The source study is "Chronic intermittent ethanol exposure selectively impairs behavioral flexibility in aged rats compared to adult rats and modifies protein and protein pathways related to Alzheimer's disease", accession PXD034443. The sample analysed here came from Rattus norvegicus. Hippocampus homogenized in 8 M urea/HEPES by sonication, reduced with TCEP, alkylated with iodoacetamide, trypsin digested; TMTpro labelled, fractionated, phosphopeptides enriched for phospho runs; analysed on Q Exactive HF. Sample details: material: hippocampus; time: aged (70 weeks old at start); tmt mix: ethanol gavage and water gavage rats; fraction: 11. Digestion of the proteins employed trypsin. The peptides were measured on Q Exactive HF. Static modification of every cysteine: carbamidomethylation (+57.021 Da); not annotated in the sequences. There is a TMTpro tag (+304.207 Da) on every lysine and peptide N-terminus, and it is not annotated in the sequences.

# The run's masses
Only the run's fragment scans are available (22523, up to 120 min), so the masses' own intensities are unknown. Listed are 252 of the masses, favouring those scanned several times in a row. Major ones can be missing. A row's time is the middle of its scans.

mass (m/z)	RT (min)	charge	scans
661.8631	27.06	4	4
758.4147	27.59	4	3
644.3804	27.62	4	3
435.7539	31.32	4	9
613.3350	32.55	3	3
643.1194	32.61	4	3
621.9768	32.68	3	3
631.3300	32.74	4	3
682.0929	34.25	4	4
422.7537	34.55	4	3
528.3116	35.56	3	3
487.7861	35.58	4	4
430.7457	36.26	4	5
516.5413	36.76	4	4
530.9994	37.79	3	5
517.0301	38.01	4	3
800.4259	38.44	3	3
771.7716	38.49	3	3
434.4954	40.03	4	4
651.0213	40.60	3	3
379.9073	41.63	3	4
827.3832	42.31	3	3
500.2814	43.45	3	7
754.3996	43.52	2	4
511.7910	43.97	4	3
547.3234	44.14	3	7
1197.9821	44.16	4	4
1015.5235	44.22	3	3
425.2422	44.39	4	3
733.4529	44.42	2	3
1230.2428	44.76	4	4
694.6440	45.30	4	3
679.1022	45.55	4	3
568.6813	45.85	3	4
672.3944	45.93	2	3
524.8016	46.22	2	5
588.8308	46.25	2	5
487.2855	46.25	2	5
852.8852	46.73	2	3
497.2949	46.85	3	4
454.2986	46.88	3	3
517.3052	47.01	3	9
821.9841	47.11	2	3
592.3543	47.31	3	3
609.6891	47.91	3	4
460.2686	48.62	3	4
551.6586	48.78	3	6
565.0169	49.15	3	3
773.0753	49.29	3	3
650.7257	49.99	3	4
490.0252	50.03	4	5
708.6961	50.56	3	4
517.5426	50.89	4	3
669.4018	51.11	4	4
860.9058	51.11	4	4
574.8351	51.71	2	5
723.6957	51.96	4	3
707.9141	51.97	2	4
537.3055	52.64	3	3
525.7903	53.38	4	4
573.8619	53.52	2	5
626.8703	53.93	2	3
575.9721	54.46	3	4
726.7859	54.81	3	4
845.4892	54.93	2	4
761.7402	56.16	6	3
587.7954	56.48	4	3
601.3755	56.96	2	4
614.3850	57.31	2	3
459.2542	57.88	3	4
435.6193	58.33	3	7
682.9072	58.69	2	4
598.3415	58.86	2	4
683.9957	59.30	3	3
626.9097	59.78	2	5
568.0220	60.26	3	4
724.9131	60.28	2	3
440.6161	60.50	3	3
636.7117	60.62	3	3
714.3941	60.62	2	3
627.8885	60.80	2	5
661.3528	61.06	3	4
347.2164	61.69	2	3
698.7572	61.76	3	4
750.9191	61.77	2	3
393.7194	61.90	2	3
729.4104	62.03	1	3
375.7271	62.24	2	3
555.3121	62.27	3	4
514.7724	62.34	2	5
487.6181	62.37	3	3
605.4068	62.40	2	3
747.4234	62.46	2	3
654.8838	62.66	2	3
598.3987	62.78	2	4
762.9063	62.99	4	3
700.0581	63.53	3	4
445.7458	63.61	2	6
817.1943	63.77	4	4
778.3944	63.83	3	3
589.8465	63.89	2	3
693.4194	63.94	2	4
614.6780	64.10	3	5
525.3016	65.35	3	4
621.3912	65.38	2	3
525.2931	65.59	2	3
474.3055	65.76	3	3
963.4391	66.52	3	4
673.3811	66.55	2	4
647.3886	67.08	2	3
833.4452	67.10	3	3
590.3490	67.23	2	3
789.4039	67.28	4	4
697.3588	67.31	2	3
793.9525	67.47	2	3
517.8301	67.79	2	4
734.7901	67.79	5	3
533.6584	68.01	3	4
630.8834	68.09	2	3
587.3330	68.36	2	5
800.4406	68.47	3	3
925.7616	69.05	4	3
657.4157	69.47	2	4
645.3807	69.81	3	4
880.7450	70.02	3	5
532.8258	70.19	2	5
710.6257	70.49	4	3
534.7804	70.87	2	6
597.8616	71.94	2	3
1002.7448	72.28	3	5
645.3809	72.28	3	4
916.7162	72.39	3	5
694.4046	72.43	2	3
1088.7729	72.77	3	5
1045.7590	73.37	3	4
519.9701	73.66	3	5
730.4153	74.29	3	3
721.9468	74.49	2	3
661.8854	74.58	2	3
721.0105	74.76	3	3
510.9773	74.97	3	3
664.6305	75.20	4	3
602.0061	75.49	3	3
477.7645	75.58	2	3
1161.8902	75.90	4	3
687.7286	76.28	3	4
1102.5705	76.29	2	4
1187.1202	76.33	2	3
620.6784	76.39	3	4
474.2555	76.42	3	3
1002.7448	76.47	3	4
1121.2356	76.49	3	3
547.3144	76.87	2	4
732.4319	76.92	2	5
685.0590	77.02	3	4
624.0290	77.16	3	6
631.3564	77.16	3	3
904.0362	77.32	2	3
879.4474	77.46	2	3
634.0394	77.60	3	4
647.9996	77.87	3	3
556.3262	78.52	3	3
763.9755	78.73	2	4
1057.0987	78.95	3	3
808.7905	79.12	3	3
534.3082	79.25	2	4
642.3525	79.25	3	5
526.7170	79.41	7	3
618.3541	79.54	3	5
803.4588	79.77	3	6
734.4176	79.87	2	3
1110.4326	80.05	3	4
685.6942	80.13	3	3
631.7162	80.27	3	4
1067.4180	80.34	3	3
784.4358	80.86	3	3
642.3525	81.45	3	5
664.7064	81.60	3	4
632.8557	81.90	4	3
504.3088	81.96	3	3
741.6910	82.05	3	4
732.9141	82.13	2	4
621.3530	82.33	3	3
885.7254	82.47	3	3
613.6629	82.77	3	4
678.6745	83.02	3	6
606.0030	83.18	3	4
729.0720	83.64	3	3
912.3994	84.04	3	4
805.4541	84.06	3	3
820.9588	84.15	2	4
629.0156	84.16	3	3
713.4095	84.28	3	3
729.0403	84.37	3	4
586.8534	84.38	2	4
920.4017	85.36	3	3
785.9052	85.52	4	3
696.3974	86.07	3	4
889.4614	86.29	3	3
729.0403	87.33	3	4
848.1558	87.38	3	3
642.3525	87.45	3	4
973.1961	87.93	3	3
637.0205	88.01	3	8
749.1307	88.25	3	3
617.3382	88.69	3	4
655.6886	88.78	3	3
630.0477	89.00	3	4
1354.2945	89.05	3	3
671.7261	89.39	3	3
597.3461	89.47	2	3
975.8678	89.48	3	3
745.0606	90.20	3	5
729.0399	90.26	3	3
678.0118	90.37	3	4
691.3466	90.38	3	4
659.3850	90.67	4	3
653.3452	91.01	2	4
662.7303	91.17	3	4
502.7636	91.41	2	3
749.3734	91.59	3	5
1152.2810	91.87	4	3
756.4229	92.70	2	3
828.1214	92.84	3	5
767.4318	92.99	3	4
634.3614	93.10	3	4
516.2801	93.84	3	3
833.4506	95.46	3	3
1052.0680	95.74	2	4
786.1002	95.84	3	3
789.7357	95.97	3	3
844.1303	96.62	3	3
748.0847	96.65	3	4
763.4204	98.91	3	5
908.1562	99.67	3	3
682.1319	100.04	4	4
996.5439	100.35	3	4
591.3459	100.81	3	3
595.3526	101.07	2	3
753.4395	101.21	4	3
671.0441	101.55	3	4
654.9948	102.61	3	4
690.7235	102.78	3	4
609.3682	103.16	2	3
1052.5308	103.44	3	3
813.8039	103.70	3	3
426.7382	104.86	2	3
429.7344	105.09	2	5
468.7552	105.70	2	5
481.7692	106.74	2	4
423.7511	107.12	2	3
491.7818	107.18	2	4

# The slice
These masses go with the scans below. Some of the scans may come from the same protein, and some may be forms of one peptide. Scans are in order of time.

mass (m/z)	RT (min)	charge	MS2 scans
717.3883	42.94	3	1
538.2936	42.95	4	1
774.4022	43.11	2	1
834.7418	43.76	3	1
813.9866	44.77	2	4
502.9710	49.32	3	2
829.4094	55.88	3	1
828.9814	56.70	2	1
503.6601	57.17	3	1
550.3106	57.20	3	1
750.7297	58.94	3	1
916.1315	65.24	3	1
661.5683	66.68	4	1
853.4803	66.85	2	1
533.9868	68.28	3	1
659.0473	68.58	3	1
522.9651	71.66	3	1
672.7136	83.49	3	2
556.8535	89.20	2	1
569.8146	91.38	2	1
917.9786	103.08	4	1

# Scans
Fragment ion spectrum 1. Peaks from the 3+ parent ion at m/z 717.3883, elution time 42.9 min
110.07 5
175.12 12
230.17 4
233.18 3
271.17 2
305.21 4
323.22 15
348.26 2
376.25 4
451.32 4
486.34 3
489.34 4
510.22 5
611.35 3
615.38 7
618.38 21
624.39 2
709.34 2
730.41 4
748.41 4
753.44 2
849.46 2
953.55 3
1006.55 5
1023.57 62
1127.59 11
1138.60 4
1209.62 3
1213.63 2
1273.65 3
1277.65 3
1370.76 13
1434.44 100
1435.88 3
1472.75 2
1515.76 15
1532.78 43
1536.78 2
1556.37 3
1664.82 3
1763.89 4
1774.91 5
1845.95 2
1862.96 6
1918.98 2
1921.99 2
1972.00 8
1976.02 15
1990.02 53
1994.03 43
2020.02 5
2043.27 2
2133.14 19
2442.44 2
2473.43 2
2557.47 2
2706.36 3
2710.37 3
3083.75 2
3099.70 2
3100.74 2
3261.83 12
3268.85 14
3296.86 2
Ion assignments: y8 at 1023.57, y13 at 1532.78, b3 at 618.38, y13-NH3 at 1515.76, y1 at 175.12, b8 at 1127.59, y5 at 615.38, b14 at 1862.96, y8-NH3 at 1006.55, imm. H at 110.07, y15 at 1774.91, internal PPAED at 510.22, y9 at 1138.60, y6 at 730.41, tag ion at 305.21, b1 at 376.25, b13 at 1763.89, b2 at 489.34, b12 at 1664.82, y4 at 486.34, b14-NH3 at 1845.95, a1 at 348.26, y2-NH3 at 271.17
Candidates:
1. ALEPPAEDHRDEVVLR (secure, 99%)

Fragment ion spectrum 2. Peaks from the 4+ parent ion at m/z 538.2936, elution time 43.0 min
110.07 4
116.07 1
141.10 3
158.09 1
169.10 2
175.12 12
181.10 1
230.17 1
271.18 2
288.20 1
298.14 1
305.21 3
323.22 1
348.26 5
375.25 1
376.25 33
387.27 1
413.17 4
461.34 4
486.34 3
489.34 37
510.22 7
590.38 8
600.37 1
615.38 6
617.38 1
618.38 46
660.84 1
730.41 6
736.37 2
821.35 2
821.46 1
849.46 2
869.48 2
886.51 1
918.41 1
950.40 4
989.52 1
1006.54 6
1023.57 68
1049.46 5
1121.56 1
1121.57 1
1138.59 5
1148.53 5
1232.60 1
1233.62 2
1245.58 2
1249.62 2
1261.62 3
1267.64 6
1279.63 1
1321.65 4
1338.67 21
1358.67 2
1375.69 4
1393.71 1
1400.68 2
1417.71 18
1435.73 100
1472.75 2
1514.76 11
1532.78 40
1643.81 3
Same neutral mass as scan 1, at another charge and at about the same time. Shared peaks include scan 1's b3, y1, y4, y5, y6, y8, y9 and y13.
Ion assignments: y12 at 1435.73, y8 at 1023.57, b3 at 618.38, y13 at 1532.78, b2 at 489.34, b1 at 376.25, y11 at 1338.67, y12-H2O at 1417.71, y1 at 175.12, y13-H2O at 1514.76, a3 at 590.38, internal PPAED at 510.22, y10 at 1267.64, y6 at 730.41, y5 at 615.38, y8-NH3 at 1006.54, y9 at 1138.59, a1 at 348.26, imm. H at 110.07, internal PAED at 413.17, a2 at 461.34, y11-NH3 at 1321.65, y4 at 486.34, tag ion at 305.21, y14-H2O at 1643.81, internal PA-CO at 141.10, internal PA at 169.10, y10-H2O at 1249.62, y2-NH3 at 271.18, y7-NH3 at 869.48, y7 at 886.51, y2 at 288.20, y3 at 387.27, y1-NH3 at 158.09, y9-NH3 at 1121.57, internal PAE at 298.14, b3-H2O at 600.37, y11-H2O++ at 660.84
Candidates:
1. ALEPPAEDHRDEVVLR (secure, 99%)

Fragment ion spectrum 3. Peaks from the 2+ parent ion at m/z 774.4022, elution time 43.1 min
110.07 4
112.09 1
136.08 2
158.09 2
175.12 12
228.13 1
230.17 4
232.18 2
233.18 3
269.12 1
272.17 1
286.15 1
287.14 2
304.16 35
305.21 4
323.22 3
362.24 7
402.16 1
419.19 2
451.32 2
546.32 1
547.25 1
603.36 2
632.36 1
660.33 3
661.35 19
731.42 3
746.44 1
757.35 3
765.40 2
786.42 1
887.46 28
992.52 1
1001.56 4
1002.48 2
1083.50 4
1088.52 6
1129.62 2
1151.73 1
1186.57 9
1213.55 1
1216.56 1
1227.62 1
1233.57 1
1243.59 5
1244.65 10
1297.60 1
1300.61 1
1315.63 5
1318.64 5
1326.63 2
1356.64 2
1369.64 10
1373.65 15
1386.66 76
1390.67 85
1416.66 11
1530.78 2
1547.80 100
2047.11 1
Ion assignments: precursor at 1547.80, y2 at 304.16, y7 at 887.46, b4 at 661.35, y1 at 175.12, b9 at 1244.65, y10 at 1186.57, b1 at 362.24, b7 at 1001.56, tag ion at 305.21, y6-NH3 at 757.35, y5 at 660.33, y8 at 1002.48, y3 at 419.19, precursor-H2O++ at 765.40, y1-NH3 at 158.09, b8 at 1129.62, y2-NH3 at 287.14, y4 at 547.25, y3-NH3 at 402.16, imm. R-NH3 at 112.09, b3 at 546.32, b9-NH3 at 1227.62, y2-H2O at 286.15
Candidates:
1. GPSDINLQDER (secure, 99%)

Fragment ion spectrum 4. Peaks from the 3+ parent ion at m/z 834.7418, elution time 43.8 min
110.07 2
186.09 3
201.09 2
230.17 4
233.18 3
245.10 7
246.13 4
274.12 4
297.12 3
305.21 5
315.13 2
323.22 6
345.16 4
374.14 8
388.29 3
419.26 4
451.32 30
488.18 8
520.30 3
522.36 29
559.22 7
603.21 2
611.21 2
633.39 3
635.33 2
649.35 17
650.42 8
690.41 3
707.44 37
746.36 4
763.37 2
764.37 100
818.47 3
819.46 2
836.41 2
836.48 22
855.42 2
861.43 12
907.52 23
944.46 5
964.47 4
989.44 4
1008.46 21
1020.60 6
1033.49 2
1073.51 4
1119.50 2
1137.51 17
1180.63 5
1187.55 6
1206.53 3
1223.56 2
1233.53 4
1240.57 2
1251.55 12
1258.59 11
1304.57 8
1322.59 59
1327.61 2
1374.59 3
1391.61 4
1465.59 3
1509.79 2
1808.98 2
Ion assignments: b4 at 764.37, b9 at 1322.59, y4 at 707.44, y1 at 451.32, y2 at 522.36, y6 at 907.52, y5 at 836.48, b6 at 1008.46, b3 at 649.35, b7 at 1137.51, b5 at 861.43, b8 at 1251.55, b9-CH4SO at 1258.59, b9-H2O at 1304.57, y3 at 650.42, internal PM(+15.99)E at 374.14, internal PM(+15.99)EN at 488.18, internal PM(+15.99)ENA at 559.22, internal PM(+15.99) at 245.10, y7 at 1020.60, b8-CH4SO at 1187.55, b6-CH4SO at 944.46, y8 at 1180.63, tag ion at 305.21, b8-H2O at 1233.53, b7-CH4SO at 1073.51, internal ACL at 345.16, internal CL-CO at 246.13, internal CL at 274.12, b4-H2O at 746.36, b1 at 419.26, y4-NH3 at 690.41, y3-NH3 at 633.39, y5-H2O at 818.47, internal ENA-H2O at 297.12, internal NA at 186.09, b10-NH3 at 1465.59, b2 at 520.30, internal AE at 201.09, internal ENA at 315.13, a8 at 1223.56, b7-H2O at 1119.50, y5-NH3 at 819.46, y16-H2O++ at 1033.49
Candidates:
1. NTEDPM(+15.99)ENACLAEGQAK (secure, 99%)

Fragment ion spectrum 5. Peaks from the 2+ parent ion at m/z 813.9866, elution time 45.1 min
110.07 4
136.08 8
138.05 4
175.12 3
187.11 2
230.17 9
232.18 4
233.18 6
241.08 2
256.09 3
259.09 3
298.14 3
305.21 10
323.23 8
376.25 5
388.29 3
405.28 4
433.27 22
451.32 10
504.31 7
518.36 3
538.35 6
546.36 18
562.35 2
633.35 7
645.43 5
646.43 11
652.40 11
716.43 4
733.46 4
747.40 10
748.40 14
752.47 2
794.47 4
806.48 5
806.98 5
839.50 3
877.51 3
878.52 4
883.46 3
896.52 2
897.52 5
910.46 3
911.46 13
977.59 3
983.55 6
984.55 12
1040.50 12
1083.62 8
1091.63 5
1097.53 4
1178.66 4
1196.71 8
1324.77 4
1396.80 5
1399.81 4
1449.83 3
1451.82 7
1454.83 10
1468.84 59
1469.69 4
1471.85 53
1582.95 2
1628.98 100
Ion assignments: b1 at 433.27, b2 at 546.36, y3 at 652.40, tag ion at 305.21, y1 at 451.32, y2 at 538.35, b3 at 645.43, a1 at 405.28, a2 at 518.36, y6-H2O at 877.51
Candidates:
1. QLVSGSVNSK (probable, 90%)

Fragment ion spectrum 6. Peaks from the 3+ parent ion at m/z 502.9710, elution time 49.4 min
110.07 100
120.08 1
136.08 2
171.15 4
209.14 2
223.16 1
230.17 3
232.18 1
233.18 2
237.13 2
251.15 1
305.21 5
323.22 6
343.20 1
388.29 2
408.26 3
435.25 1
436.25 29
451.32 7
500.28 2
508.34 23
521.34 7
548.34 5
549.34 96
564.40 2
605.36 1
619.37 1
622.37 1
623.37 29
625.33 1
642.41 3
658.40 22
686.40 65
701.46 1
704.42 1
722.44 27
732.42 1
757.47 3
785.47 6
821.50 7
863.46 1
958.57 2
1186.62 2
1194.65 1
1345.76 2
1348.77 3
Ion assignments: imm. H at 110.07, b2 at 549.34, b3 at 686.40, y3 at 623.37, b1 at 436.25, y4 at 722.44, y2 at 508.34, a3 at 658.40, y1 at 451.32, y5 at 821.50, a2 at 521.34, b4 at 785.47, tag ion at 305.21, a4 at 757.47, a1 at 408.26, internal HV-CO at 209.14, y6 at 958.57, internal HV at 237.13, b6++ at 500.28, y4-H2O at 704.42, internal LH at 251.15, y3-H2O at 605.36, internal LH-CO at 223.16
Candidates:
1. MLHVVDGK (secure, 99%)

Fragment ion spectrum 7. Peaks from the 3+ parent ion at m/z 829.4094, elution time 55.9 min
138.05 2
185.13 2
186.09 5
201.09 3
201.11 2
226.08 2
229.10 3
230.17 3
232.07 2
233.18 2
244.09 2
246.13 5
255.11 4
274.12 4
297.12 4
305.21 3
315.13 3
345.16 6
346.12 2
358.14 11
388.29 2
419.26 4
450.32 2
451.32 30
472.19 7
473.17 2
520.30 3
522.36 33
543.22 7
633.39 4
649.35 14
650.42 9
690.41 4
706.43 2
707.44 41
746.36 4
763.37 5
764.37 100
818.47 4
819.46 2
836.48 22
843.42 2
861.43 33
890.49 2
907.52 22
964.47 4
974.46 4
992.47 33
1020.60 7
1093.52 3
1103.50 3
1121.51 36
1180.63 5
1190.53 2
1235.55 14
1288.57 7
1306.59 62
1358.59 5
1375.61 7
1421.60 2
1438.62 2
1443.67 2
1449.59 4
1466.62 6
Compared with scan 4, the neutral mass is about 16.00 Da lighter. The peaks in common include that scan's y1, y2, y3, y4, y5, y6, y7 and y8. Moved by the same mass: that scan's b6 to 992.47, b7 to 1121.51, b8 to 1235.55, b9 to 1306.59.
Ion assignments: b4 at 764.37, b9 at 1306.59, y4 at 707.44, b7 at 1121.51, b6 at 992.47, b5 at 861.43, y2 at 522.36, y1 at 451.32, y5 at 836.48, y6 at 907.52, b8 at 1235.55, b3 at 649.35, internal PME at 358.14, y3 at 650.42, internal PMEN at 472.19, b9-H2O at 1288.57, internal PMENA at 543.22, y7 at 1020.60, b10 at 1466.62, internal ACL at 345.16, internal CL-CO at 246.13, y8 at 1180.63, internal NA at 186.09, y3-NH3 at 633.39, internal ENA-H2O at 297.12, y5-H2O at 818.47, b10-NH3 at 1449.59, b6-H2O at 974.46, a6 at 964.47, b4-H2O at 746.36, b1 at 419.26, internal CL at 274.12, y4-NH3 at 690.41, internal PM at 229.10, internal ENA at 315.13, tag ion at 305.21, b2 at 520.30, internal AE at 201.09, a7 at 1093.52, b7-H2O at 1103.50, b5-H2O at 843.42, internal EN-H2O at 226.08, internal NAC at 346.12, internal EN at 244.09, y5-NH3 at 819.46, internal EDPM at 473.17, internal LA at 185.13, internal AC at 232.07, internal PM-CO at 201.11, y6-NH3 at 890.49, a10 at 1438.62
Candidates:
1. NTEDPMENACLAEGQAK (secure, 99%)

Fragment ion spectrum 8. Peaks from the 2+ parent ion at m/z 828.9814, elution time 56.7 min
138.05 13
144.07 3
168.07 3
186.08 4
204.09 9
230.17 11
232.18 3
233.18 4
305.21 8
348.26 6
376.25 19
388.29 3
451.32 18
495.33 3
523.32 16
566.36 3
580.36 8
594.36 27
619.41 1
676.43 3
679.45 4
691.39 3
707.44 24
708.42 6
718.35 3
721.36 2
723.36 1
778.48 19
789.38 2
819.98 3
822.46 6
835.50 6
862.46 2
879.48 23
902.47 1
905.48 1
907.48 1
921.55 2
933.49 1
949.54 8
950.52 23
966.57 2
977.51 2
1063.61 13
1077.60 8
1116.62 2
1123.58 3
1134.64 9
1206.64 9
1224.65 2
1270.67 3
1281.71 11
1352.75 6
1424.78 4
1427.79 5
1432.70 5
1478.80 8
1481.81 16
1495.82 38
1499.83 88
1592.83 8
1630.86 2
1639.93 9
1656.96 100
Ion assignments: precursor at 1656.96, b3 at 594.36, b4 at 707.44, y5 at 879.48, y6 at 950.52, b5 at 778.48, b1 at 376.25, y1 at 451.32, b2 at 523.32, y7 at 1063.61, y9 at 1281.71, y8 at 1134.64, b9 at 1206.64, tag ion at 305.21, a1 at 348.26, y4 at 822.46, b6 at 835.50, a4 at 679.45, precursor-H2O++ at 819.98, a3 at 566.36, a2 at 495.33, y5-NH3 at 862.46, y6-NH3 at 933.49
Candidates:
1. AFAIAGEQNK (favoured, 70%)
2. AFAAIGEQNK (outside chance, 5%)

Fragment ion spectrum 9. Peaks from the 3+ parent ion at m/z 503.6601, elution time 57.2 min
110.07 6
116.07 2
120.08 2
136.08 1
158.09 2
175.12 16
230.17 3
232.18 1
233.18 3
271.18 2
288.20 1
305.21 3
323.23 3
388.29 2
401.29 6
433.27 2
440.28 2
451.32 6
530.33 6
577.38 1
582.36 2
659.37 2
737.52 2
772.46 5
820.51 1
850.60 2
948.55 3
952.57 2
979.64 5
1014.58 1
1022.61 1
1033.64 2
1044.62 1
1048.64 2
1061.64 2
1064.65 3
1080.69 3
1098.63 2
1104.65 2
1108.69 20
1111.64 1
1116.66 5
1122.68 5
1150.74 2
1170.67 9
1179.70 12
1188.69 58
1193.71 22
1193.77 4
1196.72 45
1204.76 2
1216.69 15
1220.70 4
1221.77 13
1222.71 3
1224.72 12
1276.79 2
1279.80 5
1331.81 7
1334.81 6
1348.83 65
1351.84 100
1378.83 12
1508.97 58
Ion assignments: precursor at 1508.97, b4 at 1108.69, y1 at 175.12, b5 at 1221.77, y4 at 530.33, y3 at 401.29, b3 at 979.64, y6 at 772.46, a5 at 1193.77, a4 at 1080.69, tag ion at 305.21, b2 at 850.60, b1 at 737.52, y1-NH3 at 158.09, y5 at 659.37, y2-NH3 at 271.18, y2 at 288.20
Candidates:
1. KLEEIIR (favoured, 75%)
2. KLEELIR (outside chance, 10%)
3. KLEEILR (outside chance, 10%)

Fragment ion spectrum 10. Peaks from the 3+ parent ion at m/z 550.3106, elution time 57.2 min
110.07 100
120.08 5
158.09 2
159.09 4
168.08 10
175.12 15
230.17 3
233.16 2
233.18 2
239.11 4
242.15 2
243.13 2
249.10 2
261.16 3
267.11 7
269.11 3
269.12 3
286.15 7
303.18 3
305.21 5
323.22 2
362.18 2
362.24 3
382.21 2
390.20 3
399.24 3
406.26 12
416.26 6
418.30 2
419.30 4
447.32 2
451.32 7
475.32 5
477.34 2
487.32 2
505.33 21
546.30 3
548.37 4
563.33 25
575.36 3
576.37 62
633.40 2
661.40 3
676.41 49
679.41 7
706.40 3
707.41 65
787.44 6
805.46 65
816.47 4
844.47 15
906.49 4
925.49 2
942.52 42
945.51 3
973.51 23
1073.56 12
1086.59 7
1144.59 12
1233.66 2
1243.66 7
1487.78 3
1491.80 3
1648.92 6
Ion assignments: imm. H at 110.07, b4 at 707.41, y6 at 805.46, b3 at 576.37, y5 at 676.41, y7 at 942.52, y4 at 563.33, b6 at 973.51, b2 at 505.33, y1 at 175.12, b5 at 844.47, y9 at 1144.59, y8 at 1073.56, b1 at 406.26, y2-NH3 at 286.15, y10 at 1243.66, b7 at 1086.59, a4 at 679.41, internal HE at 267.11, y3 at 416.26, precursor at 1648.92, y6-H2O at 787.44, imm. F at 120.08, tag ion at 305.21, a3 at 548.37, a5 at 816.47, internal HE-CO at 239.11, y3-NH3 at 399.24, y2 at 303.18, internal IF at 261.16, y4-NH3 at 546.30, a6 at 945.51, internal MH at 269.11, internal EIF at 390.20, b2-H2O at 487.32, internal HE-H2O at 249.10, a2 at 477.34, internal LQ at 242.15, internal IF-CO at 233.16, b8 at 1233.66, y1-NH3 at 158.09, internal EI at 243.13, y7-NH3 at 925.49
Candidates:
1. TVAMHEIFLQR (secure, 99%)

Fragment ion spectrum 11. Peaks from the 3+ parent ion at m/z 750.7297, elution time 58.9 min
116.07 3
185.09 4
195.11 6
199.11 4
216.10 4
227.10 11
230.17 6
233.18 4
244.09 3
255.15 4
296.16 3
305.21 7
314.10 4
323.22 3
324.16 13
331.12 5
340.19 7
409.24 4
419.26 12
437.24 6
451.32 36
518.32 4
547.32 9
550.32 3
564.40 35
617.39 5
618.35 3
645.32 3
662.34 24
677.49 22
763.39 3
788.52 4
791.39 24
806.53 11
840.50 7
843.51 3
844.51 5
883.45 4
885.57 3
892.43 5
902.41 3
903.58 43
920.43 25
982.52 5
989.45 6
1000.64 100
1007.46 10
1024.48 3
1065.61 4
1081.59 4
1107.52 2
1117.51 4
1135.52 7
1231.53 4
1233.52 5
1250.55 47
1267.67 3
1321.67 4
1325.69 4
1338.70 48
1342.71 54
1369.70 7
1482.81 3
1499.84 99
Ion assignments: y6 at 1000.64, b8 at 1250.55, y5 at 903.58, y1 at 451.32, y2 at 564.40, b5 at 920.43, b3 at 662.34, b4 at 791.39, y3 at 677.49, internal PPE at 324.16, b1 at 419.26, y4 at 806.53, internal PE at 227.10, b6 at 1007.46, b2 at 547.32, b7 at 1135.52, tag ion at 305.21, internal PEL at 340.19, internal PPEL at 437.24, b6-H2O at 989.45, internal PP at 195.11, a5 at 892.43, internal SQD at 331.12, b8-NH3 at 1233.52, internal PE-CO at 199.11, b7-H2O at 1117.51, internal SQ at 216.10, y4-H2O at 788.52, a4 at 763.39, internal PPELL at 550.32, y5-H2O at 885.57, internal QD at 244.09, b3-NH3 at 645.32, b5-H2O at 902.41, a7 at 1107.52
Candidates:
1. NQDEESQDPPELLK (secure, 99%)

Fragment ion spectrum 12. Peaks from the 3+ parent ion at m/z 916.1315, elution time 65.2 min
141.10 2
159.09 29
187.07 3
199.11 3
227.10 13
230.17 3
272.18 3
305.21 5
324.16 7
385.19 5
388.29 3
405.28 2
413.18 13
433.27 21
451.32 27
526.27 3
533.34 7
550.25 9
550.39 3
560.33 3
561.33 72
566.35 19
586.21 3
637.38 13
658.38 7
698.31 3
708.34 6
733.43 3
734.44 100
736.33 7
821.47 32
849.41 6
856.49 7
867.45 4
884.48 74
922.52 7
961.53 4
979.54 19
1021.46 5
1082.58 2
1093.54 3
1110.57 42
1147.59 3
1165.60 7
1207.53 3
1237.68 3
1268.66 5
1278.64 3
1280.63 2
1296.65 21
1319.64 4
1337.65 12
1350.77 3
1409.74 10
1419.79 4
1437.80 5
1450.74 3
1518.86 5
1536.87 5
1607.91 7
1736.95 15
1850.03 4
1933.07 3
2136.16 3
Ion assignments: y4 at 734.44, b5 at 884.48, b2 at 561.33, b7 at 1110.57, y5 at 821.47, imm. W at 159.09, y1 at 451.32, b8 at 1296.65, b1 at 433.27, y2 at 566.35, y7 at 979.54, internal PE at 227.10, y3 at 637.38, internal PEW at 413.18, y11 at 1337.65, b9 at 1409.74, internal PPEPE at 550.25, b3 at 658.38, y9 at 1165.60, y6 at 922.52, internal PPEPEW at 736.33, a2 at 533.34, a5 at 856.49, internal PPE at 324.16, a8 at 1268.66, tag ion at 305.21, y11-H2O at 1319.64, y7-H2O at 961.53, b5-NH3 at 867.45, y9-H2O at 1147.59, internal PEWIGD at 698.31, internal PE-CO at 199.11, internal GE at 187.07, internal PEWI at 526.27, b8-H2O at 1278.64, y12 at 1450.74, a7 at 1082.58, a1 at 405.28, y10 at 1280.63
Candidates:
1. QQPPEPEWIGDGEGTSPADK (secure, 99%)

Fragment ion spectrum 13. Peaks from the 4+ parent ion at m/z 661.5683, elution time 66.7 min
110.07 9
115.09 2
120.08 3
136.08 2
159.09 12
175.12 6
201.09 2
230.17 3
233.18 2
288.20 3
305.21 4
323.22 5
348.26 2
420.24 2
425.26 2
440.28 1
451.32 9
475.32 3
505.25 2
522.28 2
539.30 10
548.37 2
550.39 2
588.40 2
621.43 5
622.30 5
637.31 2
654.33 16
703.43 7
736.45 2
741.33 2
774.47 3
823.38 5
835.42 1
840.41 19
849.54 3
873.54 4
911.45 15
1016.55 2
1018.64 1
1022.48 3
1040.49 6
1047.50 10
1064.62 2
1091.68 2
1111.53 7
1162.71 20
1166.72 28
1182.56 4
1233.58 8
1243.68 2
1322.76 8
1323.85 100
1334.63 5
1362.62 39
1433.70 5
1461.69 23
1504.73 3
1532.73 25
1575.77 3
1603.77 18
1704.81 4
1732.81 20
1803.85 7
Ion assignments: b9 at 1362.62, b11 at 1532.73, b10 at 1461.69, b13 at 1732.81, y6 at 840.41, b12 at 1603.77, y5 at 654.33, y7 at 911.45, imm. W at 159.09, y4 at 539.30, b7 at 1047.50, imm. H at 110.07, b8 at 1233.58, b14 at 1803.85, y9 at 1111.53, y8 at 1040.49, y1 at 175.12, y6-NH3 at 823.38, a10 at 1433.70, b3 at 622.30, a9 at 1334.63, y10 at 1182.56, tag ion at 305.21, a13 at 1704.81, y8-H2O at 1022.48, a11 at 1504.73, a12 at 1575.77, y2 at 288.20, b1 at 420.24, y3 at 425.26, internal AE at 201.09, y5-NH3 at 637.31, y4-NH3 at 522.28, b5 at 835.42
Candidates:
1. DSDGRPDWEVAAEAWDNHLR (secure, 99%)

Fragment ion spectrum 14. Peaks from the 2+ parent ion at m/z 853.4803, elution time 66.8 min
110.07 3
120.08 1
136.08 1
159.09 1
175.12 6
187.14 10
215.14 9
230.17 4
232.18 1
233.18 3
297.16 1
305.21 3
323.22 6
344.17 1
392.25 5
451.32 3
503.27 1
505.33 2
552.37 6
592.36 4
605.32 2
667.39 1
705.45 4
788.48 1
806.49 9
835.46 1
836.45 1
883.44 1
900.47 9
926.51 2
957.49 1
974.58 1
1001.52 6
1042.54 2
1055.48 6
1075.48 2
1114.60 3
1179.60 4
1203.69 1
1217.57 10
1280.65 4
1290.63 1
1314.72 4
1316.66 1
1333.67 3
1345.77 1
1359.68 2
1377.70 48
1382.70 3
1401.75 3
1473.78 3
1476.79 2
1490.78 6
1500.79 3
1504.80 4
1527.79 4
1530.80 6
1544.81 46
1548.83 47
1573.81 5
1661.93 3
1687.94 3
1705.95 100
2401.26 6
Ion assignments: precursor at 1705.95, b5 at 806.49, y8 at 900.47, y1 at 175.12, y9 at 1001.52, b1 at 392.25, y12 at 1314.72, b3 at 592.36, b4 at 705.45, tag ion at 305.21, y10 at 1114.60, b2 at 505.33, y2-NH3 at 344.17, b7 at 974.58, imm. W at 159.09, y8-NH3 at 883.44, b9 at 1203.69, b11 at 1345.77, y4 at 503.27, b5-H2O at 788.48
Candidates:
1. SLSITPAQTAAWR (probable, 90%)

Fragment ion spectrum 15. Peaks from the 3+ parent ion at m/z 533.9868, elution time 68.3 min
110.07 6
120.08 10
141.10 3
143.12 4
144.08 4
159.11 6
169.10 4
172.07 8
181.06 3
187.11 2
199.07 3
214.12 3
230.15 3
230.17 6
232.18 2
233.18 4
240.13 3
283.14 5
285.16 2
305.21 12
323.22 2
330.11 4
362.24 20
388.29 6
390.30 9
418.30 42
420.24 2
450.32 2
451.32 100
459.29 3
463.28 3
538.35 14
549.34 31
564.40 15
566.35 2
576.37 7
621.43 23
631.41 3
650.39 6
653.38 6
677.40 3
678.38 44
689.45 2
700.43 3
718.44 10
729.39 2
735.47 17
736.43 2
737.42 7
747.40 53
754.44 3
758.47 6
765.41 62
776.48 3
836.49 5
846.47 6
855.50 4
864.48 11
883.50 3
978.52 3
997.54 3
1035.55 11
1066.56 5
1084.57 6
Ion assignments: y1 at 451.32, b4 at 765.41, b4-H2O at 747.40, b3 at 678.38, b1 at 418.30, b2 at 549.34, y3 at 621.43, y4 at 735.47, y2 at 564.40, tag ion at 305.21, b7 at 1035.55, b5 at 864.48, y4-NH3 at 718.44, a1 at 390.30, internal NG at 172.07, a4 at 737.42, b5-H2O at 846.47, internal SV-CO at 159.11, a3 at 650.39, a5 at 836.49, internal SV-H2O at 169.10, internal NG-CO at 144.08, b6 at 978.52, internal VN at 214.12, internal SV at 187.11, internal NGL at 285.16
Candidates:
1. IMESVNGLK picked at isotope +1 (secure, 99%)

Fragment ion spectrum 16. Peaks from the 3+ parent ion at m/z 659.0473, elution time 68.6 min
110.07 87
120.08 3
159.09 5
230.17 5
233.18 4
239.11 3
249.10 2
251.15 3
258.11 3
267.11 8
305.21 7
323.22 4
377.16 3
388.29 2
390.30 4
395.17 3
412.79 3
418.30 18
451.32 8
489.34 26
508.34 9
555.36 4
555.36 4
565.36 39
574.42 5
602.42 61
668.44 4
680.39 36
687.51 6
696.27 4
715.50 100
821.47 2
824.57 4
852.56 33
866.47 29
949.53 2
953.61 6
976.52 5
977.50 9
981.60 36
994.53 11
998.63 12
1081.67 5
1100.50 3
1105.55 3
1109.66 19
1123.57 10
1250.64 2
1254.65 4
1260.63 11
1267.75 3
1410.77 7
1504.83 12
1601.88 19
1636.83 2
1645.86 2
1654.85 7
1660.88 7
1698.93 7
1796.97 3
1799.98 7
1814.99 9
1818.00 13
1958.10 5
Ion assignments: b4 at 715.50, imm. H at 110.07, b3 at 602.42, y3 at 565.36, y4 at 680.39, b6 at 981.60, b5 at 852.56, y5 at 866.47, b2 at 489.34, b7 at 1109.66, b1 at 418.30, y8 at 1260.63, y6 at 994.53, y7 at 1123.57, y2 at 508.34, y6-NH3 at 977.50, y1 at 451.32, internal HE at 267.11, b9 at 1410.77, tag ion at 305.21, a4 at 687.51, a6 at 953.61, a7 at 1081.67, imm. W at 159.09, a3 at 574.42, y6-H2O at 976.52, a1 at 390.30, a5 at 824.57, internal HEQ at 395.17, internal HEQ-H2O at 377.16, internal LH at 251.15, internal HE-CO at 239.11, y7-H2O at 1105.55, internal EQ at 258.11, internal HE-H2O at 249.10
Candidates:
1. LALLHEQWDGGK (secure, 99%)

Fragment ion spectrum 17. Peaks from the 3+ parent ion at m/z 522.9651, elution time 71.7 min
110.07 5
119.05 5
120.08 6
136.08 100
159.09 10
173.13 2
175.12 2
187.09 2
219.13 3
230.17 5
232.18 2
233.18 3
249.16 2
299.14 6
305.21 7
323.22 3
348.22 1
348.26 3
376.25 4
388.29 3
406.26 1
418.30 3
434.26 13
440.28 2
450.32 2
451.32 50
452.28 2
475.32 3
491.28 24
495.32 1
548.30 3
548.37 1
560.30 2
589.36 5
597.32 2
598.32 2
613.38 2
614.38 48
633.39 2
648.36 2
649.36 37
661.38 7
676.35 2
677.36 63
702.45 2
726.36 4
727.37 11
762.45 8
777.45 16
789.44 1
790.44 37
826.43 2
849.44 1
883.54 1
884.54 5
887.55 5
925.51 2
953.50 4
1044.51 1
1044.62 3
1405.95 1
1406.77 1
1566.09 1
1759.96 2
Ion assignments: imm. Y at 136.08, b3 at 677.36, y1 at 451.32, y2 at 614.38, a3 at 649.36, b4 at 790.44, b2 at 491.28, y3 at 777.45, b1 at 434.26, imm. W at 159.09, a4 at 762.45, tag ion at 305.21, b5 at 953.50, a5 at 925.51, a1 at 406.26
Candidates:
1. EGWLYYK (secure, 99%)

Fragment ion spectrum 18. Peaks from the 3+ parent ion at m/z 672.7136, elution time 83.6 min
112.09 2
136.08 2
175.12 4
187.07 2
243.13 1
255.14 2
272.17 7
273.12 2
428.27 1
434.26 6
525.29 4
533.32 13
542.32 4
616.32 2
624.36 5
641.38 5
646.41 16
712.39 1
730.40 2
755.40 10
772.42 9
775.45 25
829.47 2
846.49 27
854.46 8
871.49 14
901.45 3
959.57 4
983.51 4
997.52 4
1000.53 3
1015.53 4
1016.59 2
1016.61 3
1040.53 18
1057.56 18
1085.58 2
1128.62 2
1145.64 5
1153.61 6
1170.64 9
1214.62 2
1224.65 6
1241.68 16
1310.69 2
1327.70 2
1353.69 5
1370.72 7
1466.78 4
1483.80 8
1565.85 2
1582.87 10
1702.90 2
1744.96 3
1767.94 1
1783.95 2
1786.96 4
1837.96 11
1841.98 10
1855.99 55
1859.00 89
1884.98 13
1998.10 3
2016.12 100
Ion assignments: precursor at 2016.12, b5 at 846.49, b4 at 775.45, y9-NH3 at 1040.53, y9 at 1057.56, b3 at 646.41, y11 at 1241.68, y7 at 871.49, b2 at 533.32, y14 at 1582.87, y6-NH3 at 755.40, y6 at 772.42, y10 at 1170.64, y7-NH3 at 854.46, y13 at 1483.80, y2 at 272.17, y12 at 1370.72, y11-NH3 at 1224.65, b1 at 434.26, y10-NH3 at 1153.61, b8 at 1145.64, y12-NH3 at 1353.69, y5-NH3 at 624.36, y5 at 641.38, b6 at 959.57, y4-NH3 at 525.29, y13-NH3 at 1466.78, y1 at 175.12, y8-NH3 at 983.51, y4 at 542.32, b13 at 1744.96, y8 at 1000.53, y14-NH3 at 1565.85, b7 at 1016.59, imm. R-NH3 at 112.09, y2-NH3 at 255.14, internal GE at 187.07, internal LE at 243.13, y3 at 428.27
Candidates:
1. EVLEALGEVMVNRPR (secure, 99%)

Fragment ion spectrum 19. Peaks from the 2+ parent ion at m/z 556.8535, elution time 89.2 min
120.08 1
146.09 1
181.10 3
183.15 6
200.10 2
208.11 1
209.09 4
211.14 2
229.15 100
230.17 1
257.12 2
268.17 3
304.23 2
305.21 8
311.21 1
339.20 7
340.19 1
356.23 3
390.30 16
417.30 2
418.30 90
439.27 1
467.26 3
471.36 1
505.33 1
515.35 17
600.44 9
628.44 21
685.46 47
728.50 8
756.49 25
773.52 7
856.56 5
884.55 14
Ion assignments: y2 at 229.15, b1 at 418.30, b4 at 685.46, b5 at 756.49, b3 at 628.44, b2 at 515.35, a1 at 390.30, b6 at 884.55, a3 at 600.44, a5 at 728.50, tag ion at 305.21, y3-H2O at 339.20, a6 at 856.56, internal PIG at 268.17, internal PIGAQ at 467.26, y2-H2O at 211.14, internal AQ at 200.10, internal GAQ at 257.12, y3-NH3 at 340.19
Candidates:
1. LPIGAQPL (secure, 99%)

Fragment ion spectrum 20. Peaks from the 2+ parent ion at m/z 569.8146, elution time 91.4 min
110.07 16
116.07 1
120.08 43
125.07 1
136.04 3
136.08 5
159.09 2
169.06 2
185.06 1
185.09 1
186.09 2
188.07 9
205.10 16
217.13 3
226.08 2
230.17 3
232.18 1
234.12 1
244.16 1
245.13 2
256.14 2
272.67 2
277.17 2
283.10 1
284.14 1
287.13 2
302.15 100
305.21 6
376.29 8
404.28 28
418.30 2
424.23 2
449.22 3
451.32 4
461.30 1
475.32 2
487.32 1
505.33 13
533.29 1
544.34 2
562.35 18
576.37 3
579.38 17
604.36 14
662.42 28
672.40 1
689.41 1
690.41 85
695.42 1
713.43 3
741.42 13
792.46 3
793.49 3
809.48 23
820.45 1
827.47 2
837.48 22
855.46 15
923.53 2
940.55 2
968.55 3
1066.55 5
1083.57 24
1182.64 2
Ion assignments: y2 at 302.15, b4 at 690.41, imm. F at 120.08, a4 at 662.42, b1 at 404.28, a5 at 809.48, b5 at 837.48, b3 at 562.35, y1 at 205.10, b2 at 505.33, a1 at 376.29, tag ion at 305.21, y3 at 449.22, internal FP-CO at 217.13, internal FP at 245.13, internal TGQ at 287.13, imm. W at 159.09, internal GQ at 186.09, b3-H2O at 544.34, b4-H2O at 672.40, b2-H2O at 487.32, b5-NH3 at 820.45, y2-H2O at 284.14
Candidates:
1. VTGQFPW (secure, 99%)

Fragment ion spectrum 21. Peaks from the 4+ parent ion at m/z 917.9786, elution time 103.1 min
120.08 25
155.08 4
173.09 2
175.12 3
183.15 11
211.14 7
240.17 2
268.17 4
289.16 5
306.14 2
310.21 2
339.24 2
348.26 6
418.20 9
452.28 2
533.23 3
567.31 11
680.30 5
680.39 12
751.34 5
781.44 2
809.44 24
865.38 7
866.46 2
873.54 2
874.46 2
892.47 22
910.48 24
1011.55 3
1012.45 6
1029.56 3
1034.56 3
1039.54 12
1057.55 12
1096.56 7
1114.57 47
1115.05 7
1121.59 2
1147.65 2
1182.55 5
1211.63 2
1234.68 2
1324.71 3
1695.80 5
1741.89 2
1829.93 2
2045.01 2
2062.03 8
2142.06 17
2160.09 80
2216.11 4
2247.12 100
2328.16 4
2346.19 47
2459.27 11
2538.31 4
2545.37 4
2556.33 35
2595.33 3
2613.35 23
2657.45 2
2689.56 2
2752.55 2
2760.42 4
Ion assignments: b7 at 1114.57, imm. F at 120.08, b4 at 809.44, b5 at 910.48, b5-H2O at 892.47, y19-NH3 at 2142.06, b6 at 1057.55, b6-H2O at 1039.54, b3 at 680.39, b2 at 567.31, internal PL-CO at 183.15, y3 at 418.20, y18 at 2062.03, y7 at 865.38, b7-H2O at 1096.56, y20-NH3++ at 1115.05, internal PL at 211.14, y8 at 1012.45, y15 at 1695.80, y5 at 680.30, y2 at 289.16, y10 at 1182.55, y6 at 751.34, internal GP at 155.08, y21-NH3 at 2328.16, y23-NH3 at 2538.31, internal GPL at 268.17, b9 at 1324.71, y1 at 175.12, a6 at 1029.56, y24-NH3 at 2595.33, y4 at 533.23, b8 at 1211.63, a4 at 781.44, b1 at 452.28, y18-NH3 at 2045.01, internal PLV at 310.21, b22 at 2657.45, internal TFG at 306.14
Candidates:
1. FDLETFGPLVSPPIRPSLSEGLFNAFDENR (secure, 99%)

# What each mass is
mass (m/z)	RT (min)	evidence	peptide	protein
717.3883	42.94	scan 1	ALEPPAEDHRDEVVLR	Arhgap23
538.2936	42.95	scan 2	ALEPPAEDHRDEVVLR	Arhgap23
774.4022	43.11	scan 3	GPSDINLQDER	Arhgap23
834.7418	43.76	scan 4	NTEDPM(+15.99)ENACLAEGQAK	Tecpr1
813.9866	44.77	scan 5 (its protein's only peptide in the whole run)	QLVSGSVNSK	Cdc42ep4 (rests on one peptide)
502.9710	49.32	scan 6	MLHVVDGK	Usp32
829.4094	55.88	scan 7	NTEDPMENACLAEGQAK	Tecpr1
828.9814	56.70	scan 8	AFAIAGEQNK (uncertain)	-
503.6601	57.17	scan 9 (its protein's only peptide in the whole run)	KLEEIIR (I or L uncertain)	Skic2 (rests on one peptide)
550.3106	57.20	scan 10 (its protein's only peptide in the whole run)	TVAMHEIFLQR	Snx32 (rests on one peptide)
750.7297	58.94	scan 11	NQDEESQDPPELLK	Abcf1
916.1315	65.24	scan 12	QQPPEPEWIGDGEGTSPADK	Abcf1
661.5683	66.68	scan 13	DSDGRPDWEVAAEAWDNHLR	Usp32
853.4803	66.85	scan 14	SLSITPAQTAAWR	Tecpr1
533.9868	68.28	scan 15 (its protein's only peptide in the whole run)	IMESVNGLK picked at isotope +1	Skic2 (rests on one peptide)
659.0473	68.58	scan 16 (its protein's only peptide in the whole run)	LALLHEQWDGGK	Sra1 (rests on one peptide)
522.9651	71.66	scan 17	EGWLYYK	Arhgap23
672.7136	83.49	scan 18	EVLEALGEVMVNRPR	Abcf1
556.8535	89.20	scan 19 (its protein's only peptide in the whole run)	LPIGAQPL	Ocrl (rests on one peptide)
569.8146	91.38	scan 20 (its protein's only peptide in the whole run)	VTGQFPW	Samm50 (rests on one peptide)
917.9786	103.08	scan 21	FDLETFGPLVSPPIRPSLSEGLFNAFDENR	Usp32

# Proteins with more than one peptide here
- Scans 1, 2, 3 and 17: 3 peptides of Rho GTPase activating protein 23 (Arhgap23, F1M2D4). These scans cover residues 506-521, 719-725 and 987-997 of its 1505 residues.
- Scans 4, 7 and 14: 2 peptides of Tectonin beta-propeller repeat-containing protein 1 (Tecpr1, Q3ZBA0). These scans cover residues 454-470 and 572-584 of its 1166 residues.
- Scans 6, 13 and 21: 3 peptides of ubiquitinyl hydrolase 1 (Usp32, A0ABK0LXJ2). These scans cover residues 190-197, 286-315 and 925-944 of its 1675 residues.
- Scans 9 and 15: 2 peptides of SKI2 subunit of superkiller complex (Skic2, A0ABK0KVJ4). These scans cover residues 826-834 and 1002-1008 of its 1244 residues.
- Scans 11, 12 and 18: 3 peptides of ATP-binding cassette sub-family F member 1 (Abcf1, Q6MG08). These scans cover residues 7-26, 584-597 and 824-838 of its 839 residues.